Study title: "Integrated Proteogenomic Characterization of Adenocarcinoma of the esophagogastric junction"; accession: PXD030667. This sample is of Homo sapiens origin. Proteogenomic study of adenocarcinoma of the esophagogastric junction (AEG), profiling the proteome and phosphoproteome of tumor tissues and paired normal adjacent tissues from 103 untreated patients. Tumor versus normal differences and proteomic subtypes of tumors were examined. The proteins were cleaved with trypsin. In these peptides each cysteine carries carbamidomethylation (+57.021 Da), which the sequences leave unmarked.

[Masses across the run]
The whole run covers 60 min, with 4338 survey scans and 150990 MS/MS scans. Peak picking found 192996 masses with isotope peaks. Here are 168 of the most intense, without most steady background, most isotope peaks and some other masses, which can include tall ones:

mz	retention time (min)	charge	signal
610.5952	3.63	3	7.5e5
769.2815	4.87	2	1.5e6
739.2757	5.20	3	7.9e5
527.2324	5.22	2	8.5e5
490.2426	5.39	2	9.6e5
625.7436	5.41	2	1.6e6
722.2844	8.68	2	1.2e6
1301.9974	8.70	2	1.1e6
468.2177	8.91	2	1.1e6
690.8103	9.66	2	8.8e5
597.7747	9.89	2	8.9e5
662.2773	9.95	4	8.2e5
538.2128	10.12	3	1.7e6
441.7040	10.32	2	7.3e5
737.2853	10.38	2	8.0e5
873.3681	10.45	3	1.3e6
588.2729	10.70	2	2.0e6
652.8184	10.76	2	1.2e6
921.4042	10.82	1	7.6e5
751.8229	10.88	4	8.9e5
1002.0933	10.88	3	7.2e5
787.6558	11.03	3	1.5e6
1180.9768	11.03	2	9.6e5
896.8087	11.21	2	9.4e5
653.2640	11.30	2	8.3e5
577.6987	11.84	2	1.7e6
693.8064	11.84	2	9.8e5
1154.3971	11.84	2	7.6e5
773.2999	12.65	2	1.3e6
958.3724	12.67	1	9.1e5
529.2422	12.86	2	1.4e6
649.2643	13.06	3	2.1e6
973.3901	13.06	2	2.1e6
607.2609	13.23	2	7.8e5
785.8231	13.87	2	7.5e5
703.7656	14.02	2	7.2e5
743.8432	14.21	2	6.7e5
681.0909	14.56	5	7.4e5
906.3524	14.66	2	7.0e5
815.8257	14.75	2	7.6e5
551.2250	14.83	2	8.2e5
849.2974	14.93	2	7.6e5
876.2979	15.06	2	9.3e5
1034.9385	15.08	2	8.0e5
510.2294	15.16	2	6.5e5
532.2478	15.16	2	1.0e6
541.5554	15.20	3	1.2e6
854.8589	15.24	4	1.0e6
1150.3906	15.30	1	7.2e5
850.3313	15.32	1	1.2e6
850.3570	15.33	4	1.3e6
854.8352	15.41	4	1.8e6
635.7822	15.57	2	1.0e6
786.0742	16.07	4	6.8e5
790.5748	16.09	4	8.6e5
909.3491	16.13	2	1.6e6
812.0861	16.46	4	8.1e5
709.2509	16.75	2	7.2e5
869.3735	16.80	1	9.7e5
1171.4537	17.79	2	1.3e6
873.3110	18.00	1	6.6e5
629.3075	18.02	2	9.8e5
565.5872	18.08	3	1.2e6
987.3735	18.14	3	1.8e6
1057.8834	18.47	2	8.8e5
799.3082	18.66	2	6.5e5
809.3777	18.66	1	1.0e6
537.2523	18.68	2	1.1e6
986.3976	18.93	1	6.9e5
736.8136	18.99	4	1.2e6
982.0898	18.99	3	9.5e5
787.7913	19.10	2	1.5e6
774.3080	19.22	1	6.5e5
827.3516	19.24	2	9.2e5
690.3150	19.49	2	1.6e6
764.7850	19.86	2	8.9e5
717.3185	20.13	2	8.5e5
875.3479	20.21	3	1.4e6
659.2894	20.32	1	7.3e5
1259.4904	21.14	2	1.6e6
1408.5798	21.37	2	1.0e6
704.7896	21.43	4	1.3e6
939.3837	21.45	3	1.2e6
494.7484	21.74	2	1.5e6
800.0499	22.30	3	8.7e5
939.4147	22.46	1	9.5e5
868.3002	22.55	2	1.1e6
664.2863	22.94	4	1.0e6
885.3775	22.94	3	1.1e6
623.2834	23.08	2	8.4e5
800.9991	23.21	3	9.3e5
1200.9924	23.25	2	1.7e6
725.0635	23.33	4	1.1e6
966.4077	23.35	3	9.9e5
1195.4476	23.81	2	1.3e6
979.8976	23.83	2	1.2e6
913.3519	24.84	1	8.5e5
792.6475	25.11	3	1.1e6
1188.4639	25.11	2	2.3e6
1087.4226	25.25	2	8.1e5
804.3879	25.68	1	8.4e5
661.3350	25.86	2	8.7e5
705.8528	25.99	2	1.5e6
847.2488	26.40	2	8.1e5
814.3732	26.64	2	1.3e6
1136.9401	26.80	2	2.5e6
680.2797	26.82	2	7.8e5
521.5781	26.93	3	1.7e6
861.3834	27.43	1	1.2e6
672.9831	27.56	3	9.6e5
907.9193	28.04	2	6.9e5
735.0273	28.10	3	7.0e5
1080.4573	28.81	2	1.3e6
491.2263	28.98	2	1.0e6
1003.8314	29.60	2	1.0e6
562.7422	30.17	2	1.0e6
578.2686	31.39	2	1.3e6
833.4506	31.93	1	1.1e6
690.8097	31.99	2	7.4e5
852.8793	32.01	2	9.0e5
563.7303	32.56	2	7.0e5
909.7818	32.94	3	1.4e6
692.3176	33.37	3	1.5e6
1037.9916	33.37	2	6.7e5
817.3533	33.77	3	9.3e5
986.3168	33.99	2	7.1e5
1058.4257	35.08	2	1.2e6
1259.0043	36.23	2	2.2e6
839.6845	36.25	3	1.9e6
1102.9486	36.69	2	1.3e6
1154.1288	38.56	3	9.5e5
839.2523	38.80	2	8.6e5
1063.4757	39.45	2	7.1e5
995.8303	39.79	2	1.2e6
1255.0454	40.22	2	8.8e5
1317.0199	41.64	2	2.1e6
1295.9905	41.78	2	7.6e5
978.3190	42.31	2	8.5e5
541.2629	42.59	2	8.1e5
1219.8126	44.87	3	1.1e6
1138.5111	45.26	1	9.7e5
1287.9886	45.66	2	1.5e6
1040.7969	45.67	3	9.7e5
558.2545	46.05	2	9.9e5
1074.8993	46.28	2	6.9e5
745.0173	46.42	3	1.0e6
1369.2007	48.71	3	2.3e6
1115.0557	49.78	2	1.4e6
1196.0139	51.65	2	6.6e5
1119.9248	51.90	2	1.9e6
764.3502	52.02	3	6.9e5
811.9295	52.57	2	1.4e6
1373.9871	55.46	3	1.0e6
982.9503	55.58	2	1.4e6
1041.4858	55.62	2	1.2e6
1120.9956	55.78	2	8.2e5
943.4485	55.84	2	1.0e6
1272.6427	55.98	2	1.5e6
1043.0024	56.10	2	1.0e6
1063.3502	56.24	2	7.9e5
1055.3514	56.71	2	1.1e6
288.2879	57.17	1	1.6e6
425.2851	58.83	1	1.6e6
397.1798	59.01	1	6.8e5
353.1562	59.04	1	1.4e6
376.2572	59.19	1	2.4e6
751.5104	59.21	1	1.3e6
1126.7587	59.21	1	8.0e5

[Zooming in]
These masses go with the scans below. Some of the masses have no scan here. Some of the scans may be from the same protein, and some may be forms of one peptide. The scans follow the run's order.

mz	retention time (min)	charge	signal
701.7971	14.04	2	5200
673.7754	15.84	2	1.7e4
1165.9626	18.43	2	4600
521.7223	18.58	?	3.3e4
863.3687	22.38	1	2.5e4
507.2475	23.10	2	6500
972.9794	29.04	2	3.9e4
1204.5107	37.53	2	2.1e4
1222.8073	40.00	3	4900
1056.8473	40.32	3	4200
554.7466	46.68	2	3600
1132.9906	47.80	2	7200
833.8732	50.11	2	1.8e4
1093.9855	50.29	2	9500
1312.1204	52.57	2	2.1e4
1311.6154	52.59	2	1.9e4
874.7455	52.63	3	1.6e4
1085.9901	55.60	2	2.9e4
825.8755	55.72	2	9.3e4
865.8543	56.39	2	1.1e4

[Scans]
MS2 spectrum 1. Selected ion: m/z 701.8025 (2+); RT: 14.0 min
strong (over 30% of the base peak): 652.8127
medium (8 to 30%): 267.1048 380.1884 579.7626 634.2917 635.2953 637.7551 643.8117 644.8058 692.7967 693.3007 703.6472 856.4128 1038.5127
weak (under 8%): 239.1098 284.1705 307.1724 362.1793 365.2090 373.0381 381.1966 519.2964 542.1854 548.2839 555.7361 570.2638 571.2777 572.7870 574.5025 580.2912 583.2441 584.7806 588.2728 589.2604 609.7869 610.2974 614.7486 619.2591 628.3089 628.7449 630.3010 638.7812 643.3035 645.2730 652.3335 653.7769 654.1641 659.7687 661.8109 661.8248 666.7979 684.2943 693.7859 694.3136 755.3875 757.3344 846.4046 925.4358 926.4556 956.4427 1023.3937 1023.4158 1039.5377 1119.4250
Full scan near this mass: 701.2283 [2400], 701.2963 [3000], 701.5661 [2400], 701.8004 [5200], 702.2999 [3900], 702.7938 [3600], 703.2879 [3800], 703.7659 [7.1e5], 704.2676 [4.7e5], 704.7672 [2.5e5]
Sequences that fit:
- HEIS(ph)VETQDHK (99%)
Assignments: {"a2": 239.1098, "b2": 267.1048, "y2": 284.1705, "b3-18": 362.1793, "b3": 380.1884, "b5-98": 548.2839, "b10-98(2+)": 579.7626, "y5-18": 610.2974, "y5": 628.3089, "b10(2+)": 628.7449, "precursor-98(2+)": 652.8127, "precursor-18(2+)": 692.7967, "precursor-17(2+)": 693.3007, "y6": 757.3344, "y7": 856.4128, "y8-98": 925.4358, "y8": 1023.4158, "y9-98": 1038.5127, "b9": 1119.4250}

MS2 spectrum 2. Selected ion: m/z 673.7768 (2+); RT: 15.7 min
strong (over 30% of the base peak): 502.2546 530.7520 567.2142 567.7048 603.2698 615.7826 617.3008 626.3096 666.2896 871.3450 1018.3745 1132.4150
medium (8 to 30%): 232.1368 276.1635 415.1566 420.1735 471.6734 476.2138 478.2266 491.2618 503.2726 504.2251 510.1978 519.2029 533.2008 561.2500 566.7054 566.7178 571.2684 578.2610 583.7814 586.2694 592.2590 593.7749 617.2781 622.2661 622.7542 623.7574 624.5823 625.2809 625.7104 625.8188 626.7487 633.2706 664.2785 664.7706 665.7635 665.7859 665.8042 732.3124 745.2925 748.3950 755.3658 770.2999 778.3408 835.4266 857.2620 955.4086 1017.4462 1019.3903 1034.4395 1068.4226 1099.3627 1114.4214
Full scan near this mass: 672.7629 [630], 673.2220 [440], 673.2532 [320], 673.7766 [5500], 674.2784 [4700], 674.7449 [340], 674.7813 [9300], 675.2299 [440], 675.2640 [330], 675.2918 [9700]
Sequences that fit:
- TLNM(ox)TTS(ph)PEEK (95%)
Assignments: {"b4": 476.2138, "y4": 502.2546, "y9(2+)": 566.7178, "y5-98": 571.2684, "precursor-18(2+)": 664.7706, "y6": 770.2999, "y7": 871.3450, "y8": 1018.3745, "y9-98": 1034.4395, "y9-64": 1068.4226, "y9-18": 1114.4214, "y9": 1132.4150}

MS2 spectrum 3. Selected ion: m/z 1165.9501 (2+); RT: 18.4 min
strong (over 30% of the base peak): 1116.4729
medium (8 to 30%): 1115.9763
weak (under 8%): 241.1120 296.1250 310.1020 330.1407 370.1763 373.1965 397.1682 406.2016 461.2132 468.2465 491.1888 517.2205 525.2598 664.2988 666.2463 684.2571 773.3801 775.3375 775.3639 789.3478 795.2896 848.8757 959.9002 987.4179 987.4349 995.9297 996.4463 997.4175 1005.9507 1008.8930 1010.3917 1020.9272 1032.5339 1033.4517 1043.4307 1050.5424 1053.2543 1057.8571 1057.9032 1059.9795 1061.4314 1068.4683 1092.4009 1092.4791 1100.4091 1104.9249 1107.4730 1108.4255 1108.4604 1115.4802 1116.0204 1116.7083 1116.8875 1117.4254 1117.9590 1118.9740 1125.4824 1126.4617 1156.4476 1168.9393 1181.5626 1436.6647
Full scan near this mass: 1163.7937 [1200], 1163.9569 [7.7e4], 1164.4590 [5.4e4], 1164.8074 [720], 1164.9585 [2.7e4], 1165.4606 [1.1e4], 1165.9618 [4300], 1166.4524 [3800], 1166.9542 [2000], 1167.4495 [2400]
Sequences that fit: unidentified

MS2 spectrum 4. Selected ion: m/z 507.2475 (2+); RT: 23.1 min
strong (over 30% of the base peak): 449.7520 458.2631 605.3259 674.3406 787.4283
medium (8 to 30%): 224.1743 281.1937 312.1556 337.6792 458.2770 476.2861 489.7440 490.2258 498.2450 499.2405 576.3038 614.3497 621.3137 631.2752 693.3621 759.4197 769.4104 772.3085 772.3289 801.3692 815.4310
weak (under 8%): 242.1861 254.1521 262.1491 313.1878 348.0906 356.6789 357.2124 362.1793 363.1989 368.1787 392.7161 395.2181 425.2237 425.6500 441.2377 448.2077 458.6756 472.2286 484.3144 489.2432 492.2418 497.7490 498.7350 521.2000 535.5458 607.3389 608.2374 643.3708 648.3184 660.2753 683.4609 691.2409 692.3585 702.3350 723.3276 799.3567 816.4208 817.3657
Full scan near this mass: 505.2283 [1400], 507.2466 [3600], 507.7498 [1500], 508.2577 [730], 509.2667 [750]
Sequences that fit:
- KLS(ph)ELTSR (99%)
Assignments: {"b2-18": 224.1743, "b2": 242.1861, "y2": 262.1491, "y6-98(2+)": 337.6792, "y3": 363.1989, "precursor-98(2+)": 458.2631, "y4-18": 458.2770, "y4": 476.2861, "precursor-18(2+)": 498.2450, "precursor-17(2+)": 498.7350, "b4-17": 521.2000, "y5": 605.3259, "y6-98": 674.3406, "y6": 772.3289, "y7-98": 787.4283}

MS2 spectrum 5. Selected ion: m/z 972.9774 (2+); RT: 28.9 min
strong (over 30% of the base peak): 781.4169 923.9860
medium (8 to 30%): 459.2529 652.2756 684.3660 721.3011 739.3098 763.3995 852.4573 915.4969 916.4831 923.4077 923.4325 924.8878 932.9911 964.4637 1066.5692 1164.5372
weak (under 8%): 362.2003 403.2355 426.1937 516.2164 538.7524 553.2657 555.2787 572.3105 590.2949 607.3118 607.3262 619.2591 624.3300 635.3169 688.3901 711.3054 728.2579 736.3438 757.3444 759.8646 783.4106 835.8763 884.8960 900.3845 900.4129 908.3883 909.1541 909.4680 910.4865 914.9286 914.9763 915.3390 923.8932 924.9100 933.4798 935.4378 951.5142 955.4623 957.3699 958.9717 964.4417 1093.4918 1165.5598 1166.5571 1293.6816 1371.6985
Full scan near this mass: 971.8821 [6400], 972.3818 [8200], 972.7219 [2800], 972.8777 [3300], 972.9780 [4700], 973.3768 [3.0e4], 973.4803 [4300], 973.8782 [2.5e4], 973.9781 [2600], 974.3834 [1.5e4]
Sequences that fit:
- RSS(ph)LQSPASVAPPQGPGTK (45%)
- RS(ph)SLQSPASVAPPQGPGTK (35%)
- RSSLQS(ph)PASVAPPQGPGTK (10%)
Assignments, taking the likeliest candidate: {"y5": 459.2529, "b5": 652.2756, "y7": 684.3660, "b6-18": 721.3011, "b6": 739.3098, "y8-18": 763.3995, "y8": 781.4169, "y9": 852.4573, "precursor-98(2+)": 923.9860, "y10": 951.5142, "precursor-17(2+)": 964.4637, "b11-98": 1066.5692, "b10": 1093.4918, "b11": 1164.5372, "y14": 1293.6816}

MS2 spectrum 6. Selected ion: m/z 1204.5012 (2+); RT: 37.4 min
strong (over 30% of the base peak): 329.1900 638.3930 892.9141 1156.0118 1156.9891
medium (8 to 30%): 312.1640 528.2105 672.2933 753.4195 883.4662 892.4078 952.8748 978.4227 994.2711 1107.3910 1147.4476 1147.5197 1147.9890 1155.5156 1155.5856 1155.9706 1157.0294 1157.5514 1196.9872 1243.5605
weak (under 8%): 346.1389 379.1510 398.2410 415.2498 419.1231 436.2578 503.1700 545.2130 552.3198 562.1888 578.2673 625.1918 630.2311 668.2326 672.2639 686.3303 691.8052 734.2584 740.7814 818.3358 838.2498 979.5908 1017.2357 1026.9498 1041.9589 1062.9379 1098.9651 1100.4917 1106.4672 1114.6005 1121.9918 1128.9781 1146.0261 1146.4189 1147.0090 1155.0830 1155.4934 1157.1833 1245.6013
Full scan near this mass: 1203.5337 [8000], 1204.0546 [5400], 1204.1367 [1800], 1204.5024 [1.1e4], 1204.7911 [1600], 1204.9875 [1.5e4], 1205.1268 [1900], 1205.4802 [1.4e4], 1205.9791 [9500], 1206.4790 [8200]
Sequences that fit:
- VEGS(ph)GDPEEGKMDDEDPLVPGR (90%)
Assignments: {"y3-17": 312.1640, "y3": 329.1900, "b6": 625.1918, "y6": 638.3930, "int. PEEGKM": 672.2933, "y12(2+)": 686.3303, "y7": 753.4195, "y16(2+)": 892.4078, "y18(2+)": 978.4227, "b11-18": 1147.4476, "precursor-98(2+)": 1155.5156, "y11": 1243.5605}

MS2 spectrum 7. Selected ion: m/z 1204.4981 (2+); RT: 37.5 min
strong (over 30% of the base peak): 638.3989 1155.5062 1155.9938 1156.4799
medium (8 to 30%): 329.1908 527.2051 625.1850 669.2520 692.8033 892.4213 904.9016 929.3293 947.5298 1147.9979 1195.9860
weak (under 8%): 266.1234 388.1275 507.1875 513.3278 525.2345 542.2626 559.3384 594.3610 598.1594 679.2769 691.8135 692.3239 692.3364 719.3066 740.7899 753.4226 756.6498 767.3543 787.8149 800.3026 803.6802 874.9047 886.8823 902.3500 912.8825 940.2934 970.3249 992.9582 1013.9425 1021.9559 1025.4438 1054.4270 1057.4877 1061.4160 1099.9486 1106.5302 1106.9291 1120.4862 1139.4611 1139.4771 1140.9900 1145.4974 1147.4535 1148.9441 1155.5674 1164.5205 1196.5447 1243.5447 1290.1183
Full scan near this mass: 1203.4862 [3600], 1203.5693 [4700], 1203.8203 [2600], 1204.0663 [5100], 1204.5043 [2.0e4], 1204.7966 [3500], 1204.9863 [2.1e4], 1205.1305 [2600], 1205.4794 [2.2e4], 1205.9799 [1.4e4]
The same precursor as scan 6 and at about the same time. Shared peaks include that scan's b6, y3, y6, y7, y11 and y16(2+).
Sequences that fit:
- VEGS(ph)GDPEEGKMDDEDPLVPGR (60%)
- something unlisted (40%)
Assignments: {"y3": 329.1908, "b6-98": 527.2051, "b6": 625.1850, "y6": 638.3989, "y7": 753.4226, "y16(2+)": 892.4213, "precursor-98(2+)": 1155.5062, "precursor-17(2+)": 1195.9860, "y11": 1243.5447}

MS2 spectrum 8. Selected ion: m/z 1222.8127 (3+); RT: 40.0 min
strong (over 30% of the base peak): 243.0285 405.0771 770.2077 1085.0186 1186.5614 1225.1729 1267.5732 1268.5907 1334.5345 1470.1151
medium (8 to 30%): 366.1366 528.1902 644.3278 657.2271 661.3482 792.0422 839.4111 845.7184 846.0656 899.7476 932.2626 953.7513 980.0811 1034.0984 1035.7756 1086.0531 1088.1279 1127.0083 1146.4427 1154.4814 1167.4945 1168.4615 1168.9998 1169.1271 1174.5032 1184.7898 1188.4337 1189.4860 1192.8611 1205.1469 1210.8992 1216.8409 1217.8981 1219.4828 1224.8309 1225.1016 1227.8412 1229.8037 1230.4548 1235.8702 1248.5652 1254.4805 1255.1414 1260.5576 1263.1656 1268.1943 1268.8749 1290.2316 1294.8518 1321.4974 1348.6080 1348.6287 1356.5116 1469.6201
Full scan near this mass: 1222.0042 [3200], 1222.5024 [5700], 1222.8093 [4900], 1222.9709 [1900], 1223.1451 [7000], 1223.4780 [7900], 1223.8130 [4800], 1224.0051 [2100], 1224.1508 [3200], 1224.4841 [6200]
Sequences that fit: unknown

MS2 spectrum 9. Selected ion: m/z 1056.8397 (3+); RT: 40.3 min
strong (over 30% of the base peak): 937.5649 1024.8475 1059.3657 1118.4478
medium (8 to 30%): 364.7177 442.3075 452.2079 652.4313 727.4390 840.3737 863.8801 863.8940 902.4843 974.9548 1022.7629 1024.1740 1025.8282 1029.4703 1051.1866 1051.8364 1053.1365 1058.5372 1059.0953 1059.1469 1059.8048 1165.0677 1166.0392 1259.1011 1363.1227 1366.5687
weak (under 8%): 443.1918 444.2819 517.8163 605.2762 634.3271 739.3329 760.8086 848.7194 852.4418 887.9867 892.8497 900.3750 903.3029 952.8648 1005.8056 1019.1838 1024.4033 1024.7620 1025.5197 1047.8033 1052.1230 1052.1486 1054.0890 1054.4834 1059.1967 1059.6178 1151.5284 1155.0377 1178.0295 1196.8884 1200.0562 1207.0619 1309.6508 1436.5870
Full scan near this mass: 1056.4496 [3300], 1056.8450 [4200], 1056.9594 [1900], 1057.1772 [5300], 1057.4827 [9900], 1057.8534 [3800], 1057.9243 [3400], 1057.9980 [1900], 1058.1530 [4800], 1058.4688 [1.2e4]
Sequences that fit:
- KGSLS(ph)SVTPSPTPENEDLHAATVNPDPSLK (20%)
- KGS(ph)LSSVTPSPTPENEDLHAATVNPDPSLK (15%)
- KGSLSS(ph)VTPSPTPENEDLHAATVNPDPSLK (15%)
- KGSLSSVT(ph)PSPTPENEDLHAATVNPDPSLK (5%)
- something unlisted (45%)
Assignments, taking the likeliest candidate: {"y4": 444.2819, "b7": 739.3329, "b8": 840.3737, "y8-17": 852.4418, "precursor-98(3+)": 1024.1740, "y22(2+)": 1165.0677, "b23(2+)": 1200.0562, "y23-17(2+)": 1207.0619, "b26(2+)": 1363.1227}

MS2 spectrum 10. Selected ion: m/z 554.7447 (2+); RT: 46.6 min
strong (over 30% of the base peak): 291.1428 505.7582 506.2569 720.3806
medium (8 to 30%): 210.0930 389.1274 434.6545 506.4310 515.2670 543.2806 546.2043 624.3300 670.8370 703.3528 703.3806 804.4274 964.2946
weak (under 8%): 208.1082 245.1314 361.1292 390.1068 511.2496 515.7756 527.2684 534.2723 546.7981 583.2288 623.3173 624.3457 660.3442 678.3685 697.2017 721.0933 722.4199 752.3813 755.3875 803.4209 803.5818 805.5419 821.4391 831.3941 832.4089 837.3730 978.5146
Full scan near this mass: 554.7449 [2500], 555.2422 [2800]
Sequences that fit: unassigned

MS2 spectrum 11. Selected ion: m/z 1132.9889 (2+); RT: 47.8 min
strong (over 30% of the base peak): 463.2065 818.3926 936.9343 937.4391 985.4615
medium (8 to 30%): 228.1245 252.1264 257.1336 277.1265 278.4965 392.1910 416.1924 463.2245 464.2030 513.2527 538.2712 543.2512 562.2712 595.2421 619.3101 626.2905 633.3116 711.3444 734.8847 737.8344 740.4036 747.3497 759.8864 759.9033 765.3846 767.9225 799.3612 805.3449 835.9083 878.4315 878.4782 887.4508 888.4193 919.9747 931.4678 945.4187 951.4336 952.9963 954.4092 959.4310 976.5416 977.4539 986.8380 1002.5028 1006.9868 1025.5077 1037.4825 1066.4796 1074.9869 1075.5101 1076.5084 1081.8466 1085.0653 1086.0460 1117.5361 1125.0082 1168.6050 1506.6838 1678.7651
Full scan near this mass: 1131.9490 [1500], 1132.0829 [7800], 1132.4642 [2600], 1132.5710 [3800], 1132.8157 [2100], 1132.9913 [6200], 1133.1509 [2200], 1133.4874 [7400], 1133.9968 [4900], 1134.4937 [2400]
Sequences that fit:
- QS(ph)PPPATGNMSDALANAVCQR (99%)
Assignments: {"b4-98": 392.1910, "y3": 463.2065, "y4": 562.2712, "y5": 633.3116, "y6": 747.3497, "y7": 818.3926, "y17(2+)": 888.4193, "y8": 931.4678, "y18(2+)": 936.9343, "y18(2+) M+1": 937.4391, "y19(2+)": 985.4615, "y9": 1002.5028, "y10": 1117.5361, "y14": 1506.6838, "y16": 1678.7651}

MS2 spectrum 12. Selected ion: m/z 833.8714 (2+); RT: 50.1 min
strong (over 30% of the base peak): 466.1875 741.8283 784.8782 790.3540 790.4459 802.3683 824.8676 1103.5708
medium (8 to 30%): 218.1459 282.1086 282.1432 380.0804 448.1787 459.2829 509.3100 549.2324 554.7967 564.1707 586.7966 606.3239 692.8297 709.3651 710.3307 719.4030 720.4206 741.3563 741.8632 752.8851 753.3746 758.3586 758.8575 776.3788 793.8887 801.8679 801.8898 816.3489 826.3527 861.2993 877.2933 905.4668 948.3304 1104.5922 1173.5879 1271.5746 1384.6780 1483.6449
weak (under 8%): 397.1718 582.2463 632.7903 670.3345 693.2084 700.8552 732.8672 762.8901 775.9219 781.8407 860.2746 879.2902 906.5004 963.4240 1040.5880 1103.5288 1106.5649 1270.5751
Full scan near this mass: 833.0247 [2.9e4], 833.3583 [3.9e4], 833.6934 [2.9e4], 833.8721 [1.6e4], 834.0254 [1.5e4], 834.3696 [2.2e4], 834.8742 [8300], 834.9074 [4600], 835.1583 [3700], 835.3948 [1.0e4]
Sequences that fit:
- SPPDS(ph)PTDALM(ox)QLAK (99%)
Assignments: {"y2": 218.1459, "b3": 282.1432, "int. PDS(ph)": 380.0804, "b4": 397.1718, "b5-98": 466.1875, "b5": 564.1707, "y11-98(2+)": 586.7966, "y5": 606.3239, "int. PDS(ph)PTD": 693.2084, "y6": 719.4030, "y13(2+)": 741.8283, "y14-64(2+)": 758.3586, "y14-64(2+) M+1": 758.8575, "y14-17(2+)": 781.8407, "precursor-98(2+)": 784.8782, "y14(2+)": 790.3540, "y7": 790.4459, "precursor-64(2+)": 801.8679, "precursor-64(2+) M+1": 802.3683, "precursor-18(2+)": 824.8676, "b8": 877.2933, "y8": 905.4668, "b9": 948.3304, "y10": 1103.5708, "y11": 1270.5751, "y11 M+1": 1271.5746, "y13-98": 1384.6780}

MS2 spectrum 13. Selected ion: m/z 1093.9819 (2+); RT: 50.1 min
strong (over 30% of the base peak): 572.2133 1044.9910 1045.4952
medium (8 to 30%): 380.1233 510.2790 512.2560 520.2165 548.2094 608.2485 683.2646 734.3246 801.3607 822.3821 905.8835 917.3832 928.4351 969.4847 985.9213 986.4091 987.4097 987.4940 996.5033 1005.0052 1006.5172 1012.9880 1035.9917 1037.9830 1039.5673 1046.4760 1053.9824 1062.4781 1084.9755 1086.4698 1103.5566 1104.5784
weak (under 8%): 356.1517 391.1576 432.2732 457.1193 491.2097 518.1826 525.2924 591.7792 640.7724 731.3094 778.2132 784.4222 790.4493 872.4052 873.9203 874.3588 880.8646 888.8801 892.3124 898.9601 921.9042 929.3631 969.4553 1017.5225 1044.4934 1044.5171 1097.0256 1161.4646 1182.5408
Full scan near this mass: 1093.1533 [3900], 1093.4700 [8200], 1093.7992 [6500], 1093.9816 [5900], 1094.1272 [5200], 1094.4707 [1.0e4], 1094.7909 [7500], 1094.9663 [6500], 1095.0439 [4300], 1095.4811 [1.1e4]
Against scan 12, this peptide measures about 520.22 Da heavier. Recurring here: scan 12's y7 and y10. Moved by the same mass: that scan's b4 to 917.3832 (b9 here).
Sequences that fit:
- GAGVRS(ph)PPDS(ph)PTDALM(ox)QLAK (90%)
Assignments: {"b6-98": 510.2790, "b6": 608.2485, "y7": 790.4493, "b9": 917.3832, "b10-98": 986.4091, "y9": 1006.5172, "y10-64": 1039.5673, "precursor-98(2+)": 1044.9910, "precursor-98(2+) M+1": 1045.4952, "precursor-18(2+)": 1084.9755, "y10": 1103.5566}

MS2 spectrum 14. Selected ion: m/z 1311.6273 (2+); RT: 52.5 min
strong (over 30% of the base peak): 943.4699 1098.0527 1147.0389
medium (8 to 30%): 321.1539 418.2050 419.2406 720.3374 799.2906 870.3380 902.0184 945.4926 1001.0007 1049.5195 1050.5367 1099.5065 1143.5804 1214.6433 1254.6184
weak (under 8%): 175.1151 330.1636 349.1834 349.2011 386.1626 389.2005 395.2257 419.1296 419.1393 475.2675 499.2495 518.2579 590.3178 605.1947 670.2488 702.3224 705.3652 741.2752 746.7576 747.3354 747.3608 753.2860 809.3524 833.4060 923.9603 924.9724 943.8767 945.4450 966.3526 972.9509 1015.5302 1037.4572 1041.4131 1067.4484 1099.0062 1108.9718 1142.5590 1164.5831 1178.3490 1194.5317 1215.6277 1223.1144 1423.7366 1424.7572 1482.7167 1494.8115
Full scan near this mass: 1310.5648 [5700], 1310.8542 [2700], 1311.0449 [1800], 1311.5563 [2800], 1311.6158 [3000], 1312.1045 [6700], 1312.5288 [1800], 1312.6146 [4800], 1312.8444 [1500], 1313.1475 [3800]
Sequences that fit:
- SLEPPPGS(ph)PGEAPLAGAAPSLQDEVR (90%)
Assignments: {"y1": 175.1151, "b3": 330.1636, "int. PPPG": 349.1834, "int. PPGS(ph)": 419.1296, "y4": 518.2579, "int. PGS(ph)PGE": 605.1947, "b8-98": 747.3608, "y19-98(2+)": 923.9603, "y8": 943.4699, "y19(2+)": 972.9509, "y21-98(2+)": 1001.0007, "y22-98(2+)": 1049.5195, "y23-98(2+)": 1098.0527, "y11": 1142.5590, "y23(2+)": 1147.0389, "y14": 1423.7366, "y15": 1494.8115}

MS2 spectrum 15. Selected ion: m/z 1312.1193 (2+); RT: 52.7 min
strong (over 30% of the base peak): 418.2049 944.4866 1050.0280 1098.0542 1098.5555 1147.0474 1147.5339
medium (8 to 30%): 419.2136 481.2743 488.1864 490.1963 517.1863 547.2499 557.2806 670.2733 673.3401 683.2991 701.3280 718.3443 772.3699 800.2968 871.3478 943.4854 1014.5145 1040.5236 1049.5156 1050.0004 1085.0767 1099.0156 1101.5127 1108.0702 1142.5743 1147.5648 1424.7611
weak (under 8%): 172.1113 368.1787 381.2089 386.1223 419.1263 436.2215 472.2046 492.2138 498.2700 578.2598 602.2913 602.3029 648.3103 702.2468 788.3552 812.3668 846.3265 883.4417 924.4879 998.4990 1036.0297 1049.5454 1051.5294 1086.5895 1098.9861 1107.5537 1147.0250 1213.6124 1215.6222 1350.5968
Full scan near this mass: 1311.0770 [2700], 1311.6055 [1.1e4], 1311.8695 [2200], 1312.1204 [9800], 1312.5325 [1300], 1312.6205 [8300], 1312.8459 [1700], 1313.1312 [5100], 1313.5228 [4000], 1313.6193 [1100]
Sequences that fit:
- SLEPPPGS(ph)PGEAPLAGAAPSLQDEVR selected as M+1 (80%)
- something unlisted (20%)
Assignments: {"y8": 943.4854, "y8 M+1": 944.4866, "y9": 1014.5145, "y22-98(2+)": 1049.5454, "y21(2+)": 1050.0004, "y23-98(2+)": 1098.0542, "y23-98(2+) M+1": 1098.5555, "b12-98": 1101.5127, "y11": 1142.5743, "y23(2+)": 1147.0474, "y12": 1213.6124}

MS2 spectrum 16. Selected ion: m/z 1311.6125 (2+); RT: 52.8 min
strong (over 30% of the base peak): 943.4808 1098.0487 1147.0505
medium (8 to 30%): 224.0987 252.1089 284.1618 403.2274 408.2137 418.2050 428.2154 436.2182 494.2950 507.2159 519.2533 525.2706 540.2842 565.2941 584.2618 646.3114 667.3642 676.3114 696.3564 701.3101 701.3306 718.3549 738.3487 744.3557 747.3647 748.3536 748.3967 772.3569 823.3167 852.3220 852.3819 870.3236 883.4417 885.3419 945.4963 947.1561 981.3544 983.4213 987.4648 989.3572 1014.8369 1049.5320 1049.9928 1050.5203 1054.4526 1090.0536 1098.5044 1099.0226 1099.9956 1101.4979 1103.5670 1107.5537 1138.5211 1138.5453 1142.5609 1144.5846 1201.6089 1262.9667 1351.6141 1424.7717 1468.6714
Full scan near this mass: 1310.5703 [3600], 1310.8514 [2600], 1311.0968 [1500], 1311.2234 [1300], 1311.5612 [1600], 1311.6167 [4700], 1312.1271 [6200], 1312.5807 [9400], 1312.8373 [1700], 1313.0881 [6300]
The same precursor as scan 14 and at about the same time. The peaks in common include that scan's y8, y11 and y23(2+).
Sequences that fit:
- SLEPPPGS(ph)PGEAPLAGAAPSLQDEVR (90%)
Assignments: {"y3": 403.2274, "int. PGEAPL": 565.2941, "y5": 646.3114, "b8-98": 747.3647, "y8": 943.4808, "y22-98(2+)": 1049.5320, "y21(2+)": 1049.9928, "y23-98(2+)": 1098.0487, "y22(2+)": 1098.5044, "b12-98": 1101.4979, "y23-17(2+)": 1138.5453, "y11": 1142.5609, "y23(2+)": 1147.0505}

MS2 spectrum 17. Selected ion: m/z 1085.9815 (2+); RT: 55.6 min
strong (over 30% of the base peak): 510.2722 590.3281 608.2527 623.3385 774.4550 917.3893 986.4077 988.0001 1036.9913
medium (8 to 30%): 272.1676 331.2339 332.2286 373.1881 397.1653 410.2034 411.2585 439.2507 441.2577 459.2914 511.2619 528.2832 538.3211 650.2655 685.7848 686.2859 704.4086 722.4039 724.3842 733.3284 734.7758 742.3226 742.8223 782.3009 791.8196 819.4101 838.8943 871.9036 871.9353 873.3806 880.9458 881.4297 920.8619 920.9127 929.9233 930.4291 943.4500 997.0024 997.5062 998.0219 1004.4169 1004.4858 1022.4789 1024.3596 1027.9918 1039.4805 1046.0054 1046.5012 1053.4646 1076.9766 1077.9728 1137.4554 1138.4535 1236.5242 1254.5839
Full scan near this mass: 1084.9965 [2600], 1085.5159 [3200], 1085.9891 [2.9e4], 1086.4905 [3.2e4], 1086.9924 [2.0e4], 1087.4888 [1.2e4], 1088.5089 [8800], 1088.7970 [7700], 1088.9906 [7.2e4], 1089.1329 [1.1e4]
Compared with scan 13, this peptide measures about 16.00 Da lighter. Recurring here: scan 13's b6 and b9. Moved by the same mass: scan 13's y7 to 774.4550.
Sequences that fit:
- GAGVRS(ph)PPDS(ph)PTDALMQLAK (55%)
- GAGVRS(ph)PPDSPT(ph)DALMQLAK (35%)
Assignments, taking the likeliest candidate: {"y3": 331.2339, "int. LMQ": 373.1881, "b5": 441.2577, "y4": 459.2914, "b6-98": 510.2722, "y5": 590.3281, "b6": 608.2527, "b13-98(2+)": 650.2655, "b14-98(2+)": 685.7848, "b14-98(2+) M+1": 686.2859, "b14(2+)": 734.7758, "b15-98(2+)": 742.3226, "y7": 774.4550, "b15-18(2+)": 782.3009, "b9-98": 819.4101, "b9": 917.3893, "b17(2+)": 920.8619, "b10-98": 986.4077, "b19-17(2+)": 1004.4169, "precursor-98(2+)": 1036.9913, "precursor-18(2+)": 1076.9766, "y11": 1254.5839}

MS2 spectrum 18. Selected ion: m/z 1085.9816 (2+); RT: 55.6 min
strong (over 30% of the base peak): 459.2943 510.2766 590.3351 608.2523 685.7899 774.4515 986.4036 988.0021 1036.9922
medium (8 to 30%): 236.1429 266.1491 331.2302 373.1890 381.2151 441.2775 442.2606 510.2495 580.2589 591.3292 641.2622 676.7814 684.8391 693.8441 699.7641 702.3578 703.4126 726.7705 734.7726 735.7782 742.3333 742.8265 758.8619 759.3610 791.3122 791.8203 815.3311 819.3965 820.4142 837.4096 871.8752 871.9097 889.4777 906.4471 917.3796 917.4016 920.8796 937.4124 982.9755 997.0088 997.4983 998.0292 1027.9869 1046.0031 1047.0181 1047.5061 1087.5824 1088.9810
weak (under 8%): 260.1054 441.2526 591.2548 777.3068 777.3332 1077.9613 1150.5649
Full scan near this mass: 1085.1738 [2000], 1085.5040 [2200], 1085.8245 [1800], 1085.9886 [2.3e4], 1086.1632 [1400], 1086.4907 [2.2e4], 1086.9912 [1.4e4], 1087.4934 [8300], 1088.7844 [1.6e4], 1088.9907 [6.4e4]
Compared with scan 13, the neutral mass is about 16.00 Da lighter. Recurring here: that scan's b6 and b9. Shifted by that mass: scan 13's y7 to 774.4515.
Sequences that fit:
- GAGVRS(ph)PPDS(ph)PTDALMQLAK (98%)
Assignments: {"int. MQ": 260.1054, "y3": 331.2302, "int. LMQ": 373.1890, "b5": 441.2526, "y4-18": 441.2775, "y4-17": 442.2606, "y4": 459.2943, "b6-98": 510.2766, "a6": 580.2589, "y5": 590.3351, "b6": 608.2523, "y12-17(2+)": 676.7814, "y13-98(2+)": 684.8391, "b14-98(2+)": 685.7899, "y6": 703.4126, "b14(2+)": 734.7726, "b15-98(2+)": 742.3333, "y7": 774.4515, "b15(2+)": 791.3122, "b15(2+) M+1": 791.8203, "b9-98": 819.3965, "b17-98(2+)": 871.8752, "y8": 889.4777, "b9": 917.3796, "b17(2+)": 920.8796, "b10-98": 986.4036, "precursor-98(2+)": 1036.9922, "y10": 1087.5824}

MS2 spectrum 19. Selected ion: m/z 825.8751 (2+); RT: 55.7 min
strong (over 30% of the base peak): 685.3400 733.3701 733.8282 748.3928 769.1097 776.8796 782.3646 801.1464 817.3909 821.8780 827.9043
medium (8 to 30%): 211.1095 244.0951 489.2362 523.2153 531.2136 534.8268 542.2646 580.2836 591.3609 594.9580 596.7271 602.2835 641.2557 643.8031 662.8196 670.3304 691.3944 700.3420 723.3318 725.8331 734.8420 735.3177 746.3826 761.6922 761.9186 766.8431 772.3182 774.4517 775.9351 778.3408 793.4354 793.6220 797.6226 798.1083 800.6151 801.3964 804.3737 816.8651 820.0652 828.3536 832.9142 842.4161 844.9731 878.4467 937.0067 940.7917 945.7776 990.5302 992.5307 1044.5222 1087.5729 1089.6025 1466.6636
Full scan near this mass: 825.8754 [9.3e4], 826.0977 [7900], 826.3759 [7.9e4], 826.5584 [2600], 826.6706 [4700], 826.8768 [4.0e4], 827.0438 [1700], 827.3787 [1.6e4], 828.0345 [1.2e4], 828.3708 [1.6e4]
Relative to scan 12, this peptide measures about 15.99 Da lighter. Moved by the same mass, divided by the ion's charge: scan 12's y7 to 774.4517, y10 to 1087.5729, y13(2+) to 733.8282, y14(2+) to 782.3646.
Sequences that fit:
- SPPDS(ph)PTDALMQLAK (90%)
Assignments: {"y14-98(2+)": 733.3701, "y13(2+)": 733.8282, "y7": 774.4517, "precursor-98(2+)": 776.8796, "y14(2+)": 782.3646, "precursor-18(2+)": 816.8651, "y9": 990.5302, "y10": 1087.5729, "y13": 1466.6636}

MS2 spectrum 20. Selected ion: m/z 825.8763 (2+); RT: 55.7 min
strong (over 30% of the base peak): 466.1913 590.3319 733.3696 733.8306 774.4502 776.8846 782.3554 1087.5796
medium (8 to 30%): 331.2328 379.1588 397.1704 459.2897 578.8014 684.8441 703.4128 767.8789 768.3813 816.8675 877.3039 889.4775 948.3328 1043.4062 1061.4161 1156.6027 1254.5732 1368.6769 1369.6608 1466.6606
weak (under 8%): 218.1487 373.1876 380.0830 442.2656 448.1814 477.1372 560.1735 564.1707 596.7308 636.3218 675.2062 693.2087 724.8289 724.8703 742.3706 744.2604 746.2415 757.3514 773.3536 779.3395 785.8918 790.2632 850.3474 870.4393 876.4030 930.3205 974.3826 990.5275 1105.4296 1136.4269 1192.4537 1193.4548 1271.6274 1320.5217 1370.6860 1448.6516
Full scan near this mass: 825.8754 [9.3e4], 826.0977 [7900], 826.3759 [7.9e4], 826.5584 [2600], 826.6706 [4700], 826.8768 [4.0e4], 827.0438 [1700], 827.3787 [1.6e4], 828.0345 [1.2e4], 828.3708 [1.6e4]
Same precursor as scan 19 and at about the same time. The peaks in common include that scan's y7, y9, y10, y13, y13(2+) and y14(2+).
Sequences that fit:
- SPPDS(ph)PTDALMQLAK (99%)
Assignments: {"y2": 218.1487, "y3": 331.2328, "int. LMQ": 373.1876, "b4-18": 379.1588, "int. PDS(ph)": 380.0830, "b4": 397.1704, "y4-17": 442.2656, "y4": 459.2897, "b5-98": 466.1913, "int. PPDS(ph)": 477.1372, "b5": 564.1707, "y11-98(2+)": 578.8014, "y5": 590.3319, "y12-98(2+)": 636.3218, "y13-98(2+)": 684.8441, "int. PDS(ph)PTD": 693.2087, "y6": 703.4128, "y13-18(2+)": 724.8289, "y14-98(2+)": 733.3696, "y13(2+)": 733.8306, "b7-18": 744.2604, "y14-18(2+)": 773.3536, "y7": 774.4502, "precursor-98(2+)": 776.8846, "y14(2+)": 782.3554, "precursor-18(2+)": 816.8675, "b9-98": 850.3474, "b8": 877.3039, "y8": 889.4775, "b9-18": 930.3205, "b9": 948.3328, "y9": 990.5275, "b10-18": 1043.4062, "b10": 1061.4161, "y10": 1087.5796, "y11-98": 1156.6027, "b11": 1192.4537, "b11 M+1": 1193.4548, "y11": 1254.5732, "y12-98": 1271.6274, "b12": 1320.5217, "y13-98": 1368.6769, "y13-18": 1448.6516, "y13": 1466.6606}

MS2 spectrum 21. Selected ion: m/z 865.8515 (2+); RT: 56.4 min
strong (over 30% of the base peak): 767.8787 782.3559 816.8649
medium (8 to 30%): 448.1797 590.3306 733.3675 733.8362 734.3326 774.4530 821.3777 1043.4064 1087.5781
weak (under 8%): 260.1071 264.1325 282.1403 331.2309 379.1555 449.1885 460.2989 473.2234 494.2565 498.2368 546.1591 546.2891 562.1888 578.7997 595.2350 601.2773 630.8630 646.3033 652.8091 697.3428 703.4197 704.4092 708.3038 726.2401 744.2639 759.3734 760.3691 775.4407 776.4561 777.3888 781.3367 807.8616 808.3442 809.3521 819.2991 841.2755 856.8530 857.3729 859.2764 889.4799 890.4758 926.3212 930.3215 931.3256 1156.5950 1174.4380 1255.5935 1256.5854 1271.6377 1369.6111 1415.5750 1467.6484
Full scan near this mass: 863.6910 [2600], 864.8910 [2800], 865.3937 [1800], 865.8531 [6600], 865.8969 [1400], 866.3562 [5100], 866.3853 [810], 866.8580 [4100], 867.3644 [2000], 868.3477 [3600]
Compared with scan 20, the neutral mass is about 79.95 Da heavier. The peaks in common include that scan's y3, y5, y6, y7, y8, y10, y13(2+) and y14(2+).
Sequences that fit:
- S(ph)PPDS(ph)PTDALMQLAK (99%)
Assignments: {"int. MQ": 260.1071, "b3-98": 264.1325, "y3": 331.2309, "b4-98": 379.1555, "b5-98": 546.1591, "y11-98(2+)": 578.7997, "y5": 590.3306, "y6": 703.4197, "y14-98(2+)": 733.3675, "y13(2+)": 733.8362, "y13(2+) M+1": 734.3326, "b7-98": 744.2639, "y7": 774.4530, "y14(2+)": 782.3559, "precursor-98(2+)": 816.8649, "precursor-18(2+)": 856.8530, "b8-98": 859.2764, "y8": 889.4799, "b9-98": 930.3215, "b9-98 M+1": 931.3256, "b10-98": 1043.4064, "y10": 1087.5781, "y11-98": 1156.5950, "b11-98": 1174.4380, "y12-98": 1271.6377, "y12": 1369.6111, "b13-98": 1415.5750}

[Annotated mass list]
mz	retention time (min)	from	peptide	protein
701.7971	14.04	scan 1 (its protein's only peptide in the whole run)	HEIS(ph)VETQDHK	GAPT (rests on one peptide)
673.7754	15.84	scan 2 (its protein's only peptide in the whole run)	TLNM(ox)TTS(ph)PEEK	GMPS (rests on one peptide)
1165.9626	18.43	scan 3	no label	-
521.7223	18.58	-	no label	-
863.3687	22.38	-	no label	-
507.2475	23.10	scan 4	KLS(ph)ELTSR	LIMS2 (or a close relative)
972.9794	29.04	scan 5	RSS(ph)LQSPASVAPPQGPGTK (site uncertain)	CCDC88B
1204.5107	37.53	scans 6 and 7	VEGS(ph)GDPEEGKMDDEDPLVPGR	TYK2
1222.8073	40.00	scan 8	no label	-
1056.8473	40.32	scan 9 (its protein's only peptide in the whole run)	KGSLS(ph)SVTPSPTPENEDLHAATVNPDPSLK (only a guess)	APBB2, if the peptide is right (rests on one peptide)
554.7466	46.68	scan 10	no label	-
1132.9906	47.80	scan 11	QS(ph)PPPATGNMSDALANAVCQR	LIMS2
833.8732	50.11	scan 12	SPPDS(ph)PTDALM(ox)QLAK	TLN1
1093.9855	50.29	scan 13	GAGVRS(ph)PPDS(ph)PTDALM(ox)QLAK	TLN1
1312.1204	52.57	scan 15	SLEPPPGS(ph)PGEAPLAGAAPSLQDEVR selected as M+1 (uncertain)	CCDC88B, if the peptide is right
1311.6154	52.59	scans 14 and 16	SLEPPPGS(ph)PGEAPLAGAAPSLQDEVR	CCDC88B
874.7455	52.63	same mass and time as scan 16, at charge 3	SLEPPPGS(ph)PGEAPLAGAAPSLQDEVR	CCDC88B
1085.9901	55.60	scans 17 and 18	GAGVRS(ph)PPDS(ph)PTDALMQLAK	TLN1
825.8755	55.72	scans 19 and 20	SPPDS(ph)PTDALMQLAK	TLN1
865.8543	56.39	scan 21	S(ph)PPDS(ph)PTDALMQLAK	TLN1

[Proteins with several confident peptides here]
- Scans 4 and 11: 2 peptides of Isoform 2 of LIM and senescent cell antigen-like-containing domain protein 2 (LIMS2, Q7Z4I7-2). These scans cover residues 21-41 and 346-353 of its 365 residues. 1 of the peptides could also come from a close relative.
- Scans 5, 14 and 16: 2 peptides of Coiled-coil domain-containing protein 88B (CCDC88B, A6NC98). These scans cover residues 429-454 and 595-613 of its 1476 residues. Scan 15 may belong here too.
- Scans 12, 13, 17, 18, 19, 20 and 21: 2 peptides of Isoform 2 of Talin-1 (TLN1, Q9Y490-2). These scans cover residues 671-690 of its 2558 residues.